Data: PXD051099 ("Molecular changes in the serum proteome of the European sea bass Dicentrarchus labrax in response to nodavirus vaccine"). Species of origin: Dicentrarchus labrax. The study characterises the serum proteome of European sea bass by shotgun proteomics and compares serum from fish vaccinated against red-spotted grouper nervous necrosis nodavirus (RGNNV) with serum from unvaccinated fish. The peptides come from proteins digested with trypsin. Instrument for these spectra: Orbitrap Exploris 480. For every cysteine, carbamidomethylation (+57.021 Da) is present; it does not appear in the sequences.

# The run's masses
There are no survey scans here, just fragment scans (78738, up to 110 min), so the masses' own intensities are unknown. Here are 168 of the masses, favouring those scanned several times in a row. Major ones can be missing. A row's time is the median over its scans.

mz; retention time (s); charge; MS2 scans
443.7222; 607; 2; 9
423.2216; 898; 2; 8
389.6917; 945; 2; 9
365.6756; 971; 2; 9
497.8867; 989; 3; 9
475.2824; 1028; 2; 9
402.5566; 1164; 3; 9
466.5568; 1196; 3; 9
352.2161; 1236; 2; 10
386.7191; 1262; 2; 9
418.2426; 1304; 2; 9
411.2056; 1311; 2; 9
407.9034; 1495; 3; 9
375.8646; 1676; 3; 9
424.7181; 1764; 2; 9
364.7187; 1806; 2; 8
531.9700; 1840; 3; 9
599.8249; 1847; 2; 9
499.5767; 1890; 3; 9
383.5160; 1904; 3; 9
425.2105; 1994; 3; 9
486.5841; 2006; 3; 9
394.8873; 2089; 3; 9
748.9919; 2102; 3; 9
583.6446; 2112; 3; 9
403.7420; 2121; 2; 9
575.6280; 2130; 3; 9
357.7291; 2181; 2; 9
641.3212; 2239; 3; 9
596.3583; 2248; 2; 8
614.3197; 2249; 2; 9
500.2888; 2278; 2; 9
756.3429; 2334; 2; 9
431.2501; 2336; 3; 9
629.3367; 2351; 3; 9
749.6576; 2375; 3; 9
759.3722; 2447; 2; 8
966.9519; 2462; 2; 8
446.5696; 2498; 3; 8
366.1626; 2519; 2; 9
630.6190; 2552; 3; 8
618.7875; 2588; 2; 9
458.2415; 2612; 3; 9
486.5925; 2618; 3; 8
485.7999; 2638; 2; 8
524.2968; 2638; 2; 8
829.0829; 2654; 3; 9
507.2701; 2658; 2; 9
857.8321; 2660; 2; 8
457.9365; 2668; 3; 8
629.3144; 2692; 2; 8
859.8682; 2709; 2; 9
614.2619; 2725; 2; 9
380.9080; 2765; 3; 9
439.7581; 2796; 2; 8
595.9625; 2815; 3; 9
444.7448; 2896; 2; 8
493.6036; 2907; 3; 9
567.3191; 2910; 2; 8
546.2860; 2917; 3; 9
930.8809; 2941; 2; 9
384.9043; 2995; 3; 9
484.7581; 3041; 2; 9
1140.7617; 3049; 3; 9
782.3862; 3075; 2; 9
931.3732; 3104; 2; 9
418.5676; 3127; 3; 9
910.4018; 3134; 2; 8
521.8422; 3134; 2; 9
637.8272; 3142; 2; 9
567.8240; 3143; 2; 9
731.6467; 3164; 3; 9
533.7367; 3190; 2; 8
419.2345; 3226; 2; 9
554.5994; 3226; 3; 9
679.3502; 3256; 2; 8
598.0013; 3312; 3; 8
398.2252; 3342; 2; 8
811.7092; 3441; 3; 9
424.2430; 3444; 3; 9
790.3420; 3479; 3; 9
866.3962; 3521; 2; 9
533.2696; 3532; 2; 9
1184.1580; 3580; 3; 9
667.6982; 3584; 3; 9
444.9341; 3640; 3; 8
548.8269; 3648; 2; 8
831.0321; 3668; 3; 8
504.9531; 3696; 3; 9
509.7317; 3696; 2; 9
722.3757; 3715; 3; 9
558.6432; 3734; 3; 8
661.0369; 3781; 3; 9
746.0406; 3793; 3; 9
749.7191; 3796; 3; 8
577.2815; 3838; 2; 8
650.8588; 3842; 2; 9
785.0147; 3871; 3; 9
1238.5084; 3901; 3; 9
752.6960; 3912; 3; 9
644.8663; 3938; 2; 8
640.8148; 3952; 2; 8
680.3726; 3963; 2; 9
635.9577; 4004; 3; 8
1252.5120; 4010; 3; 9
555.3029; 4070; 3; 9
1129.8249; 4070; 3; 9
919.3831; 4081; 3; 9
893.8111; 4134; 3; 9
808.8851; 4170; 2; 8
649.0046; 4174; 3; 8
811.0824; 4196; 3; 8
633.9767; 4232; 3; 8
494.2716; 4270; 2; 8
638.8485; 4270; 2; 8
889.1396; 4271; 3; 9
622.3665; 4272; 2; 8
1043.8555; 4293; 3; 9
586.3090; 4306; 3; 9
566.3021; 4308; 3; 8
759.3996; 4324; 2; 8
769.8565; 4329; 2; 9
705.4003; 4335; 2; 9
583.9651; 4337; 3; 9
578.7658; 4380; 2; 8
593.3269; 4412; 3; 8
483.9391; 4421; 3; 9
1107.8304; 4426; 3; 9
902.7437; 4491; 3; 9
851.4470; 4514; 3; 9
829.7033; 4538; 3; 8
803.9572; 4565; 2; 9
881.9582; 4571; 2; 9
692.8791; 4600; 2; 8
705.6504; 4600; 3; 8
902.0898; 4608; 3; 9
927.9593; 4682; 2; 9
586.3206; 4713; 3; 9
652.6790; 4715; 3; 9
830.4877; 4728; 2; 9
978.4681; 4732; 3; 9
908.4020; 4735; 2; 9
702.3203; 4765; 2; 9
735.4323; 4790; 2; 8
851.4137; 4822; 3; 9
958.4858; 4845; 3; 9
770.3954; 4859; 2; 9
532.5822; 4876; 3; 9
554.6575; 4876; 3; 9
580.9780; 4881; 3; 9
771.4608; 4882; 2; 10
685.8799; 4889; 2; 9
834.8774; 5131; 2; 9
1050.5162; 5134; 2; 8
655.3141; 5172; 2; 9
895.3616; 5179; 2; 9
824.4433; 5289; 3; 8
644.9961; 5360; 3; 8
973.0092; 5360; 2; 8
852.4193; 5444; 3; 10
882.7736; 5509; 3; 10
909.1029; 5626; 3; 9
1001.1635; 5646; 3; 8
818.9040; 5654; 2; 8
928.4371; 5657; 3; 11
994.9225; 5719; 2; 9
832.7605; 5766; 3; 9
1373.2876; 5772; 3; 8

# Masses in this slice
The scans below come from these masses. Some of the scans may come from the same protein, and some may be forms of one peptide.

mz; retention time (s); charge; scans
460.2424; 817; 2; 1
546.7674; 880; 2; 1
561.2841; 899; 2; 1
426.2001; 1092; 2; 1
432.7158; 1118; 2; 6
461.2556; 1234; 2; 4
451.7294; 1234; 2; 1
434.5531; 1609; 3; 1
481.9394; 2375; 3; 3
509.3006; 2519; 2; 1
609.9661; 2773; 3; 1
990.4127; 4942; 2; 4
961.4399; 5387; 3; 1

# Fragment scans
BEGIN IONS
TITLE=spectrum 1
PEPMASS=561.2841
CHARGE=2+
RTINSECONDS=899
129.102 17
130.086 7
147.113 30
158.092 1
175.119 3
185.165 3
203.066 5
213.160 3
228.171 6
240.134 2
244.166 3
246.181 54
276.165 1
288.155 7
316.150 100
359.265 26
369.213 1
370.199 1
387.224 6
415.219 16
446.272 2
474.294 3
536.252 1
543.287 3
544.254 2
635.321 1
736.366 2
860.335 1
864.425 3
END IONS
First choice: EKQTVMETR (highly likely, 90%)
Peak identities:
  158.09 y1-NH3
  175.12 y1
  240.13 b2-H2O
  276.17 y2
  536.25 y4
  635.32 y5
  736.37 y6
  864.43 y7

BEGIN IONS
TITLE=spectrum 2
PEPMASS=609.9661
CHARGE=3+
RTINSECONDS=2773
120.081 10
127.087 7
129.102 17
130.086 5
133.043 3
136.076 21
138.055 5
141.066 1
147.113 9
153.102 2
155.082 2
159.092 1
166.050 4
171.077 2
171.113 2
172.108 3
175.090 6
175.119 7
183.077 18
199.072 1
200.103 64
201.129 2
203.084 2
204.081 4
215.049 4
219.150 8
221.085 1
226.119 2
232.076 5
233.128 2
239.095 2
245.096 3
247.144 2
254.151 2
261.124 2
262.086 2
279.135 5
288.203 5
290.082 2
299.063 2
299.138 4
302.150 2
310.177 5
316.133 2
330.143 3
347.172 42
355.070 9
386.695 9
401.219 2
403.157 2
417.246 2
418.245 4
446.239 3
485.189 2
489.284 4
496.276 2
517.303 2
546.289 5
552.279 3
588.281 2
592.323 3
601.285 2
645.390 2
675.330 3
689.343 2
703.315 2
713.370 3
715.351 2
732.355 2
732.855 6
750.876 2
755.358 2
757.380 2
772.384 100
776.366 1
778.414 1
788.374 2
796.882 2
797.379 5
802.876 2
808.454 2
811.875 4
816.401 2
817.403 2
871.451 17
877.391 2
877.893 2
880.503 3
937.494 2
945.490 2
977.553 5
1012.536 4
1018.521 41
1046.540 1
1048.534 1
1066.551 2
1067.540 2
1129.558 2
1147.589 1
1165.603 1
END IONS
First choice: unidentified
Several fragments fit a peptide of similar m/z: AQFVPEEEIR (2+), giving y1 175.12, b2 200.10, y2 288.20, b3 347.17, y3 417.25, b4 446.24, y4 546.29, y5 675.33, y6 772.38, y7 871.45, y8 1018.52

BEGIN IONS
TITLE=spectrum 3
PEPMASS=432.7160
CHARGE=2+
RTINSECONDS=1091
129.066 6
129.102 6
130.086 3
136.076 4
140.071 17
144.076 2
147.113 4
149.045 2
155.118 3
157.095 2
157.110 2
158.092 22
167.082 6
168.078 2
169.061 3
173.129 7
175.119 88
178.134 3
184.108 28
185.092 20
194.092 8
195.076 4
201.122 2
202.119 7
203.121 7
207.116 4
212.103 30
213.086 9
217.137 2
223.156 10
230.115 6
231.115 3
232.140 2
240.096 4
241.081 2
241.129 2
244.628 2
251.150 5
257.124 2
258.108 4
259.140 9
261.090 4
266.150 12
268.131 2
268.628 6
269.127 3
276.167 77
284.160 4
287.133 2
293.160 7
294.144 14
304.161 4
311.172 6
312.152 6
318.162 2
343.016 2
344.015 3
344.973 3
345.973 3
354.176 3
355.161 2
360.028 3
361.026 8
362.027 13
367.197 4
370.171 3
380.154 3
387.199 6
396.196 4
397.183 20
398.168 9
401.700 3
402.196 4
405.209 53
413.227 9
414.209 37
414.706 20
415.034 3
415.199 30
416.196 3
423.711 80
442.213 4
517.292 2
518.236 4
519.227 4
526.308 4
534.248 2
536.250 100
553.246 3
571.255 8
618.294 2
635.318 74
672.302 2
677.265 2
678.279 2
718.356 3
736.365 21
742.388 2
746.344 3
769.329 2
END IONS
Compared with scan 1, the neutral mass is about 257.14 Da lighter. The peaks in common include scan 1's y1, y2, y4, y5 and y6.
First choice: QTVMETR (almost certain, 99%)
Peak identities:
  157.11 y1-H2O
  158.09 y1-NH3
  173.13 internal-TV-CO
  175.12 y1
  201.12 internal-TV
  202.12 a2
  203.12 internal-VM-CO
  212.10 b2-H2O
  213.09 b2-NH3
  230.12 b2
  231.12 internal-VM
  259.14 y2-NH3
  261.09 internal-ME
  268.63 y4(2+)
  276.17 y2
  311.17 b3-H2O
  312.15 b3-NH3
  318.16 y5(2+)
  387.20 y3-H2O
  405.21 y3
  423.71 p-H2O(2+)
  442.21 b4-H2O
  518.24 y4-H2O
  519.23 y4-NH3
  536.25 y4
  571.26 b5-H2O
  618.29 y5-NH3
  635.32 y5
  672.30 b6-H2O
  718.36 y6-H2O
  736.37 y6

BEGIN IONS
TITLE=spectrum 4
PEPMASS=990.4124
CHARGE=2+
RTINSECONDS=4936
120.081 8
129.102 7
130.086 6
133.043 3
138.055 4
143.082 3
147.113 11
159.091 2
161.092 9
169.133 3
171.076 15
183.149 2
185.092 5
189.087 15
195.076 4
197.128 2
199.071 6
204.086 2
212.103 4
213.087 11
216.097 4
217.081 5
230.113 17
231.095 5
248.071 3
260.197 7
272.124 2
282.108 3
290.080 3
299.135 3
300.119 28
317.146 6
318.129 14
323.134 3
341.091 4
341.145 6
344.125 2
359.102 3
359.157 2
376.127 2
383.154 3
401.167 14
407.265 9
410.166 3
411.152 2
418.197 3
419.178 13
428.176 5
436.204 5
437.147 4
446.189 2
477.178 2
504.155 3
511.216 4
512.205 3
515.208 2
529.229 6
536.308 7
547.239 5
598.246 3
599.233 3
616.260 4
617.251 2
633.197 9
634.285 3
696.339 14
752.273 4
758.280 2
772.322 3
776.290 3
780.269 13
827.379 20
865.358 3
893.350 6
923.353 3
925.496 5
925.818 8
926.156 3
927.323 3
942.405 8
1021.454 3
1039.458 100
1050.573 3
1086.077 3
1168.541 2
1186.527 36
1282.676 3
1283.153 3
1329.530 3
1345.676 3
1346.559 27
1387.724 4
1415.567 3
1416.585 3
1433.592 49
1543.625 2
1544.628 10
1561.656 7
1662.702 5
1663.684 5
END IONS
First choice: TSETQSCFPDMCEFLK (almost certain, 99%)
Peak identities:
  120.08 Imm-F
  129.10 y1-H2O
  130.09 y1-NH3
  133.04 Imm-C(cam)
  147.11 y1
  161.09 a2
  171.08 b2-H2O
  185.09 internal-PD-CO
  189.09 b2
  199.07 internal-SE-H2O
  212.10 internal-TQ-H2O
  213.09 internal-PD
  216.10 internal-QS
  217.08 internal-SE
  230.11 internal-TQ
  248.07 internal-SC
  260.20 y2
  290.08 internal-CE
  299.14 internal-TQS-H2O
  300.12 b3-H2O
  317.15 internal-TQS
  318.13 b3
  341.15 internal-ETQ-H2O
  344.13 internal-PDM
  359.16 internal-ETQ
  376.13 internal-QSC
  401.17 b4-H2O
  407.27 y3
  419.18 b4
  437.15 internal-CEF
  446.19 internal-SETQ
  477.18 internal-TQSC
  504.16 internal-PDMC
  529.23 b5-H2O
  536.31 y4
  547.24 b5
  616.26 b6-H2O
  633.20 internal-PDMCE
  696.34 y5
  772.32 y12-H2O(2+)
  776.29 b7-H2O
  780.27 internal-PDMCEF
  827.38 y6
  923.35 b8-H2O
  942.41 y7
  1021.45 y8-H2O
  1039.46 y8
  1186.53 y9
  1329.53 y10-NH3
  1346.56 y10
  1433.59 y11
  1543.63 y12-H2O
  1544.63 y12-NH3
  1561.66 y12
  1662.70 y13

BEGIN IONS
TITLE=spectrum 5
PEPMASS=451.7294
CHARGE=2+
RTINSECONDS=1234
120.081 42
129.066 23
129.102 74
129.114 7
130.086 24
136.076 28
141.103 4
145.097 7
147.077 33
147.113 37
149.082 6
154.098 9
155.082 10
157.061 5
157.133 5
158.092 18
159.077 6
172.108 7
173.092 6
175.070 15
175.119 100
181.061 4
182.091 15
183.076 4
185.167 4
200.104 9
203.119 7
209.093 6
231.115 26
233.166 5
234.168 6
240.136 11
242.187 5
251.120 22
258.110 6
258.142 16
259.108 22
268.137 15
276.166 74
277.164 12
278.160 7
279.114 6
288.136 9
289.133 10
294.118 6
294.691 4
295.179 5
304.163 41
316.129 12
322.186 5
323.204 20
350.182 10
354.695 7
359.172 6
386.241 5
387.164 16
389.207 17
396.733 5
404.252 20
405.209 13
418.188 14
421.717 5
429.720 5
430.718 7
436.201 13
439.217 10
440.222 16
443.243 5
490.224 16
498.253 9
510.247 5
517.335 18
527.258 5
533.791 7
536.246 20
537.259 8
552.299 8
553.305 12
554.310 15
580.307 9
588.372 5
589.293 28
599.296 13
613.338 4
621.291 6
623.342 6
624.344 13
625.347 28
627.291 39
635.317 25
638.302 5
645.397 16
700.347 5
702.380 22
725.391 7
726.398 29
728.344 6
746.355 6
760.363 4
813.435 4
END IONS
First choice: (pyro)-QRVMETR (almost certain, 99%)
Peak identities:
  129.11 Imm-R
  158.09 y1-NH3
  175.12 y1
  268.14 b2
  276.17 y2
  350.18 b3-NH3
  405.21 y3
  498.25 b4
  536.25 y4
  599.30 a5
  627.29 b5
  635.32 y5
  700.35 a6
  728.34 b6

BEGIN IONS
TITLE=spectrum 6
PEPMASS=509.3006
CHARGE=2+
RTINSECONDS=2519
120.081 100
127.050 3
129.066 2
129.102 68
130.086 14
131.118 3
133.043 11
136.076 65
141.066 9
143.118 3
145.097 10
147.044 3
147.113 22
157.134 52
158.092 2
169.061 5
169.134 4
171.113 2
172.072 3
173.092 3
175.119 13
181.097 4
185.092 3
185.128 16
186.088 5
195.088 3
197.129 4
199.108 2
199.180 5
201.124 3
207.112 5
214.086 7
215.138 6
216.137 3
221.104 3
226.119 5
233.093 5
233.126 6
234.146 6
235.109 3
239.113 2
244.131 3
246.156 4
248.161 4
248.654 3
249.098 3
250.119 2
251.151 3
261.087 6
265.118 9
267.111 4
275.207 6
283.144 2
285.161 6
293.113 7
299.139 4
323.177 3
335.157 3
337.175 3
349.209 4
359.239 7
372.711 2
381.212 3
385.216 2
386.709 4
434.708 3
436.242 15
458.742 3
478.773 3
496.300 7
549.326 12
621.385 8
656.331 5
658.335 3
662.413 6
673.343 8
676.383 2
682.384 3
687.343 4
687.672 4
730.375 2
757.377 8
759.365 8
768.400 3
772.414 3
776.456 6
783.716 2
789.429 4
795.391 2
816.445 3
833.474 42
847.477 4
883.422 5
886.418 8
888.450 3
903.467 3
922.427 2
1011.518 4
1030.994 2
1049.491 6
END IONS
First choice: ALGNLISTTK (almost certain, 99%)
Peak identities:
  129.10 y1-H2O
  130.09 y1-NH3
  147.11 y1
  157.13 a2
  185.13 b2
  248.16 y2
  349.21 y3
  436.24 y4
  549.33 y5
  662.41 y6
  776.46 y7
  816.45 y8-NH3
  833.47 y8

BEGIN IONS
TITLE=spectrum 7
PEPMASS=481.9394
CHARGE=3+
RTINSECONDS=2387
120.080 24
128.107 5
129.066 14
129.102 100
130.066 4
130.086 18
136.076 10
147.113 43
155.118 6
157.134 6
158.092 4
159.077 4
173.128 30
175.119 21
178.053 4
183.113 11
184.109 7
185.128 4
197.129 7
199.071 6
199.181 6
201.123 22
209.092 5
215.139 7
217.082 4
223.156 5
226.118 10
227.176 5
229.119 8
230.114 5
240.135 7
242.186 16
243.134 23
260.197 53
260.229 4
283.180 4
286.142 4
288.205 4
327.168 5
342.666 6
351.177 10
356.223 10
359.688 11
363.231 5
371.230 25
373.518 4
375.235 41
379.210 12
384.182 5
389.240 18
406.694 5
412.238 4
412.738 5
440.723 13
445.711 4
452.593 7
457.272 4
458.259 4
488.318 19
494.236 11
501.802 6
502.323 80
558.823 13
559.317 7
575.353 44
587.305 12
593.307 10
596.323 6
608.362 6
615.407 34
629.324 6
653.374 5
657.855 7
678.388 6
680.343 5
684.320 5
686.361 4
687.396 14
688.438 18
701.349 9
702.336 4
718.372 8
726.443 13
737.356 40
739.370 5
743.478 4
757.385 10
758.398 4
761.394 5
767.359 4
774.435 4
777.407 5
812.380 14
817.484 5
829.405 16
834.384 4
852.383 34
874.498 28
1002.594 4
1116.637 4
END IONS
First choice: LKESENQILELK (almost certain, 99%)
Peak identities:
  129.10 y1-H2O
  130.09 y1-NH3
  147.11 y1
  242.19 b2
  260.20 y2
  342.67 b6-NH3(2+)
  351.18 b6(2+)
  363.23 y6-H2O(2+)
  371.23 b3
  389.24 y3
  406.69 b7-NH3(2+)
  458.26 b4
  502.32 y4
  587.31 b5
  593.31 y10-NH3(2+)
  615.41 y5
  684.32 b6-NH3
  701.35 b6
  726.44 y6-NH3
  812.38 b7-NH3
  829.41 b7
Likely interfering peptide: AGTVNKGELSISLR (3+), giving b2 129.07, y1 175.12, b3 230.11, y2 288.21, y3 375.24, y4 488.32, y5 575.35, y6 688.44, b8 757.39, y8 874.50, y9 1002.59, y10 1116.64

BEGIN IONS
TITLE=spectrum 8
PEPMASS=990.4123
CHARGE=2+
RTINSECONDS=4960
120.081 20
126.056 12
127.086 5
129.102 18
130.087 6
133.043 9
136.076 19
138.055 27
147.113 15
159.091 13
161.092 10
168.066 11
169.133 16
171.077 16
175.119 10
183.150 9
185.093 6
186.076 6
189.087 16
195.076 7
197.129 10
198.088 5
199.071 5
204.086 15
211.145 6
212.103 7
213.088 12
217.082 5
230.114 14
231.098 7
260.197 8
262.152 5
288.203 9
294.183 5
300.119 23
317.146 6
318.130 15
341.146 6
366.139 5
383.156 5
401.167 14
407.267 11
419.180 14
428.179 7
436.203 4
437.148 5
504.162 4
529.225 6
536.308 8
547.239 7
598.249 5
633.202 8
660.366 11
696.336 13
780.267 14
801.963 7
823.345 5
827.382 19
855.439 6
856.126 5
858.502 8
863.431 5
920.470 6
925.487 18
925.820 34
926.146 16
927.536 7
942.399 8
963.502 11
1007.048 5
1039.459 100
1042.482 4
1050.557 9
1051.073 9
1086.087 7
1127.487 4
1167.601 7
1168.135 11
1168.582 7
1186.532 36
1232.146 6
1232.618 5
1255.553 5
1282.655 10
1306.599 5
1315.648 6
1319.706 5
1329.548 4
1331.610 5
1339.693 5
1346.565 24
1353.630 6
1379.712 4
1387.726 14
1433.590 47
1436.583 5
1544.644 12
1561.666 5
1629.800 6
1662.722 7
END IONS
The same precursor as scan 4 and at about the same time. The peaks in common include scan 4's y6, y7, y8, y9, y10, y11, y12 and y13.
First choice: TSETQSCFPDMCEFLK (almost certain, 99%)
Peak identities:
  120.08 Imm-F
  129.10 y1-H2O
  130.09 y1-NH3
  133.04 Imm-C(cam)
  147.11 y1
  161.09 a2
  171.08 b2-H2O
  185.09 internal-PD-CO
  189.09 b2
  199.07 internal-SE-H2O
  212.10 internal-TQ-H2O
  213.09 internal-PD
  217.08 internal-SE
  230.11 internal-TQ
  231.10 internal-ET
  260.20 y2
  300.12 b3-H2O
  317.15 internal-TQS
  318.13 b3
  401.17 b4-H2O
  407.27 y3
  419.18 b4
  437.15 internal-CEF
  504.16 internal-PDMC
  529.23 b5-H2O
  536.31 y4
  547.24 b5
  633.20 internal-PDMCE
  696.34 y5
  780.27 internal-PDMCEF
  823.35 y13-NH3(2+)
  827.38 y6
  942.40 y7
  1039.46 y8
  1186.53 y9
  1329.55 y10-NH3
  1346.57 y10
  1433.59 y11
  1544.64 y12-NH3
  1561.67 y12
  1662.72 y13

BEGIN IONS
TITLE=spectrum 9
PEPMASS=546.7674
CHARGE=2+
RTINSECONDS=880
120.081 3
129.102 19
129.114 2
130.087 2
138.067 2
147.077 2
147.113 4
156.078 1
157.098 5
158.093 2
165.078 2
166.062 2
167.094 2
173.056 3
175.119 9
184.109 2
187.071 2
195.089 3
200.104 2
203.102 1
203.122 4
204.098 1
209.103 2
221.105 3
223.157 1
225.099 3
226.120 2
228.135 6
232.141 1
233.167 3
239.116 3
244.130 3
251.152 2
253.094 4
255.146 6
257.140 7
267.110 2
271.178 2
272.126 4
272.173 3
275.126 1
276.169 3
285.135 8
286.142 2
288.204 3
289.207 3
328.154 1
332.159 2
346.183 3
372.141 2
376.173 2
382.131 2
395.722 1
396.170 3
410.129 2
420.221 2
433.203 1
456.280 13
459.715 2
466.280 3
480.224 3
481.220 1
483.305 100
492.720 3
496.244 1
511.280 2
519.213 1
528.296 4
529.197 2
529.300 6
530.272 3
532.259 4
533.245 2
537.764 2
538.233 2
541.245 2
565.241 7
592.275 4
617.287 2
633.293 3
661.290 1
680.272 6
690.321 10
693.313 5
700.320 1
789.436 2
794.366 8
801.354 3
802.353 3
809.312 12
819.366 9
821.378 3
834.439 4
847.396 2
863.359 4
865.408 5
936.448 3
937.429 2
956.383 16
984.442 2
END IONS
First choice: GVAATTGDSSAR (almost certain, 99%)
Peak identities:
  129.10 a2
  129.11 Imm-R
  157.10 b2
  158.09 y1-NH3
  175.12 y1
  228.14 b3
  420.22 y4
  433.20 y9(2+)
  459.72 y10-H2O(2+)
  537.76 p-H2O(2+)
  592.28 y6
  693.31 y7
  794.37 y8
  847.40 b10
  865.41 y9
  936.45 y10
Likely interfering peptide: HFEDCETR (2+), giving y2 276.17, b2 285.14, y4 565.24, y5 680.27, y6 809.31, y7 956.38

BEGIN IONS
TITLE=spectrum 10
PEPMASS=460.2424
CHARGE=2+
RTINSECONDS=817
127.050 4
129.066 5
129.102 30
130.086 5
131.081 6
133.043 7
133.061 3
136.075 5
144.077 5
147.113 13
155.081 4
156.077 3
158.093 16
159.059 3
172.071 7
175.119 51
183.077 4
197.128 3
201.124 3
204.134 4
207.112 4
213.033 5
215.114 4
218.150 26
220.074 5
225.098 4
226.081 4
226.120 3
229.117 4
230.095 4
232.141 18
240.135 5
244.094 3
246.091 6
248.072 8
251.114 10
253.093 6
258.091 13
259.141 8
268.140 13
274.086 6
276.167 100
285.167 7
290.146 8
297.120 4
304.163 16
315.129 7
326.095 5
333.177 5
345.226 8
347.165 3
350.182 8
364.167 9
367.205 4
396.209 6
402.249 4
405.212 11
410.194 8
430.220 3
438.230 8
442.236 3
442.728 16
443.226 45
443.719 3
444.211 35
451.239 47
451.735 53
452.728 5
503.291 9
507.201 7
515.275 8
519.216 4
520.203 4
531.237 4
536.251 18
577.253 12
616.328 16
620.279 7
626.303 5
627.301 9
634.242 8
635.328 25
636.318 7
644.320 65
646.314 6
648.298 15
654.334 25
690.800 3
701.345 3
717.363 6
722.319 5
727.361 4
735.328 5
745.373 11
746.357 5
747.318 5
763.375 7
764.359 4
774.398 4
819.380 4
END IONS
Relative to scan 5, this peptide measures about 17.03 Da heavier. Shared peaks include that scan's y1, y2, y3, y4 and y5. Moved by the same mass: that scan's b2 to 285.17, b4 to 515.28, b5 to 644.32, b6 to 745.37.
First choice: QRVMETR (almost certain, 99%)
Peak identities:
  158.09 y1-NH3
  175.12 y1
  259.14 y2-NH3
  268.14 b2-NH3
  276.17 y2
  285.17 b2
  367.21 b3-NH3
  396.21 y6(2+)
  405.21 y3
  451.24 p-H2O(2+)
  451.74 p-NH3(2+)
  515.28 b4
  519.22 y4-NH3
  536.25 y4
  616.33 a5
  626.30 b5-H2O
  627.30 b5-NH3
  635.33 y5
  644.32 b5
  727.36 b6-H2O
  745.37 b6
  774.40 y6-NH3

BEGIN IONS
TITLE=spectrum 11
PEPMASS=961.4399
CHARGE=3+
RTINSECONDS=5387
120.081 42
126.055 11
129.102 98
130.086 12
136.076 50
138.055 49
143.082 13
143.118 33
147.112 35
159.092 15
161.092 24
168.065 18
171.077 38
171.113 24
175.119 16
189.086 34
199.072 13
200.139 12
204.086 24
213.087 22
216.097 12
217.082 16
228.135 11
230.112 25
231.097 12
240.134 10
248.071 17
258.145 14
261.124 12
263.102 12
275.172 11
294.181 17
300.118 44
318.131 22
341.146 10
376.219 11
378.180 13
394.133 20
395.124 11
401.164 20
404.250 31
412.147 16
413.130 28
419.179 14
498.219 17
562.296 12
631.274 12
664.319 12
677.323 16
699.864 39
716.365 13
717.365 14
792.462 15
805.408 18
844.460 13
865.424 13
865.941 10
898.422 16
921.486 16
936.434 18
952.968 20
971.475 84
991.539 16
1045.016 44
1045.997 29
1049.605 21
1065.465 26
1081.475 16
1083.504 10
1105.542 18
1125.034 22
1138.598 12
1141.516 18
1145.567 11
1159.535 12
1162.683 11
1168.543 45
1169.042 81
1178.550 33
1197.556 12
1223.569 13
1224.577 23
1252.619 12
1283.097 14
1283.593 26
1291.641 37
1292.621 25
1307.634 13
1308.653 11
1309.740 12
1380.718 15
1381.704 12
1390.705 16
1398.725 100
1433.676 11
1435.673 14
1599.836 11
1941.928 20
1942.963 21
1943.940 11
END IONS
Against scan 4, the neutral mass is about 902.49 Da heavier. Shared peaks include scan 4's b2, b3, b4 and y1. Shifted by that mass: that scan's y2 to 1162.68 (y10 here), y3 to 1309.74 (y11 here), y8 to 1941.93 (y16 here).
First choice: TSETQSCFPDMCEFLKEFGAIKEK (almost certain, 99%)
Peak identities:
  120.08 Imm-F
  129.10 y1-H2O
  130.09 y1-NH3
  147.11 y1
  161.09 a2
  171.08 b2-H2O
  189.09 b2
  258.15 y2-H2O
  300.12 b3-H2O
  318.13 b3
  401.16 b4-H2O
  404.25 y3
  419.18 b4
  792.46 y7
  865.42 y14(2+)
  921.49 y8
  971.48 y16(2+)
  1045.02 y17(2+)
  1049.61 y9
  1125.03 y18(2+)
  1159.54 y19-H2O(2+)
  1162.68 y10
  1168.54 y19(2+)
  1169.04 y19(2+) 13C
  1223.57 y20-H2O(2+)
  1283.10 y21(2+)
  1283.59 y21(2+) 13C
  1309.74 y11
  1941.93 y16

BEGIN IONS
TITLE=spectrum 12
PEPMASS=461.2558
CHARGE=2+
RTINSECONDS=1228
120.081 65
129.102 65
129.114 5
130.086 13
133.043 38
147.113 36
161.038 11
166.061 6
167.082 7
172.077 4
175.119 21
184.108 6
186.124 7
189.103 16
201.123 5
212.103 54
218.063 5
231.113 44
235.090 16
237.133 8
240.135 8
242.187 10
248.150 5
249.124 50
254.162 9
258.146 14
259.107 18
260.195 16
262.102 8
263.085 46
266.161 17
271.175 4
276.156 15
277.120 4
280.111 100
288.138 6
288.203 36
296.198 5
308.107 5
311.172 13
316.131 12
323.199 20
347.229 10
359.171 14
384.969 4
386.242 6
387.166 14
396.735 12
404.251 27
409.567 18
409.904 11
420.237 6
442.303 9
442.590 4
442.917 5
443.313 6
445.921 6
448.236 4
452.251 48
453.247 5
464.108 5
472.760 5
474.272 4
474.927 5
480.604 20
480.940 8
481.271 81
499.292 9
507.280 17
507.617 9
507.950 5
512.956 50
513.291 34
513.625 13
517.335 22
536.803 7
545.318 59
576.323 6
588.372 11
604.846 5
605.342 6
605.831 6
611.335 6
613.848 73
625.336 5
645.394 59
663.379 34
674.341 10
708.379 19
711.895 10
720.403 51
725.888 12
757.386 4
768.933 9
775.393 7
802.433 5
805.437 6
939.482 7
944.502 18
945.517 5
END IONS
First choice: EFGAIKEK (almost certain, 99%)
Peak identities:
  120.08 Imm-F
  129.10 y1-H2O
  130.09 y1-NH3
  147.11 y1
  249.12 a2
  258.15 y2-H2O
  259.11 b2-H2O
  276.16 y2
  277.12 b2
  316.13 b3-H2O
  323.20 y6(2+)
  386.24 y3-H2O
  387.17 b4-H2O
  396.74 y7(2+)
  404.25 y3
  452.25 p-H2O(2+)
  517.34 y4
  588.37 y5
  645.39 y6
  757.39 b7-H2O
  775.39 b7

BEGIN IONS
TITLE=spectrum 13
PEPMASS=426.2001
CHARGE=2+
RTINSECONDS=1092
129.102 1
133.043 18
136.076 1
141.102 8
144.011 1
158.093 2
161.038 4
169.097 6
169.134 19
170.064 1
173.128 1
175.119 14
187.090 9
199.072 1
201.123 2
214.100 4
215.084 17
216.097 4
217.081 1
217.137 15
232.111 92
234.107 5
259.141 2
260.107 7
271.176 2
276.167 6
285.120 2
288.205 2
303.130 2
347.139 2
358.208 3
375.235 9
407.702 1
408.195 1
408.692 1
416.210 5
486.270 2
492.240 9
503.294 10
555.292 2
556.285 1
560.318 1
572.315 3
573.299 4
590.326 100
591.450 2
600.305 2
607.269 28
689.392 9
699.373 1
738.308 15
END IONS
First choice: LMDSETR (almost certain, 98%)
Peak identities:
  158.09 y1-NH3
  175.12 y1
  217.14 a2
  259.14 y2-NH3
  276.17 y2
  492.24 y4
  607.27 y5
  738.31 y6

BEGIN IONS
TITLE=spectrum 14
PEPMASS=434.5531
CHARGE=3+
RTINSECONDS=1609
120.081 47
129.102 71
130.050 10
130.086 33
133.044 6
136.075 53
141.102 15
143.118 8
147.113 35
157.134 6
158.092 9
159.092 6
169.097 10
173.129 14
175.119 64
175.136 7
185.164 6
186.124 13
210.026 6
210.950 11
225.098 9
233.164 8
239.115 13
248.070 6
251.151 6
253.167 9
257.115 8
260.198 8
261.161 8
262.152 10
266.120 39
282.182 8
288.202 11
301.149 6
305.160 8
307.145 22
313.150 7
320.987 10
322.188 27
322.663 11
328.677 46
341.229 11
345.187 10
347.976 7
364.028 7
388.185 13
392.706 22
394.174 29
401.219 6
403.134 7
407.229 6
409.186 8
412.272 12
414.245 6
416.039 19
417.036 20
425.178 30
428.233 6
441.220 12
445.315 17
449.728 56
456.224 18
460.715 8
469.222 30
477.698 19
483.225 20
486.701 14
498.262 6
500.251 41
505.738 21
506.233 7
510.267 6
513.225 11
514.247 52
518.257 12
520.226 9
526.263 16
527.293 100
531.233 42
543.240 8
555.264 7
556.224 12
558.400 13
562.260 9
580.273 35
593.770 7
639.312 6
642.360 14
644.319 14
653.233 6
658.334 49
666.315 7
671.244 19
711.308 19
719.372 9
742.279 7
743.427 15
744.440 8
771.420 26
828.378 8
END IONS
First choice: RAIADMLHSCK (almost certain, 99%)
Peak identities:
  129.10 y1-H2O
  130.09 y1-NH3
  133.04 Imm-C(cam)
  147.11 y1
  257.12 y4-H2O(2+)
  266.12 y4(2+)
  307.15 y2
  322.66 y5(2+)
  341.23 b3
  388.19 y6(2+)
  394.17 y3
  412.27 b4
  469.22 internal-MLHS
  498.26 b9(2+)
  510.27 b5-NH3
  513.23 y4-H2O
  527.29 b5
  531.23 y4
  644.32 y5
  658.33 b6
  743.43 a7
  771.42 b7

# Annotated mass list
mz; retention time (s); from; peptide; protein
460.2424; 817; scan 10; QRVMETR; a variant or close relative of C1q domain-containing protein (A0A8P4KT61)
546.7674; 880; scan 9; GVAATTGDSSAR; Talin 1 (A0A8C4IDA6)
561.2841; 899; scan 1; EKQTVMETR; C1q domain-containing protein (A0A8P4KT61)
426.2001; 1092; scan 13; LMDSETR; C1q domain-containing protein (A0A8P4KT61)
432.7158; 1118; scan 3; QTVMETR; C1q domain-containing protein (A0A8P4KT61)
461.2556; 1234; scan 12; EFGAIKEK; C1q domain-containing protein (A0A8P4KT61)
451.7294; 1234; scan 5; (pyro)-QRVMETR; a variant or close relative of C1q domain-containing protein (A0A8P4KT61)
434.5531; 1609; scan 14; RAIADMLHSCK; Talin 1 (A0A8C4IDA6)
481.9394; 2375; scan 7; LKESENQILELK; C1q domain-containing protein (A0A8P4KT61)
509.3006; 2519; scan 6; ALGNLISTTK; Talin 1 (A0A8C4IDA6)
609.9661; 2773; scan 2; no label; -
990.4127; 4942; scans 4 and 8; TSETQSCFPDMCEFLK; C1q domain-containing protein (A0A8P4KT61)
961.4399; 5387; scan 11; TSETQSCFPDMCEFLKEFGAIKEK; C1q domain-containing protein (A0A8P4KT61)

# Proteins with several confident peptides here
- Scans 1, 3, 4, 5, 7, 8, 10, 11, 12 and 13: 8 peptides of C1q domain-containing protein (LOC127363979, A0A8P4KT61) or of its close relatives.
- Scans 6, 9 and 14: 3 peptides of Talin 1 (A0A8C4IDA6). These scans cover residues 1162-1173, 2114-2123 and 2234-2244 of its 2567 residues.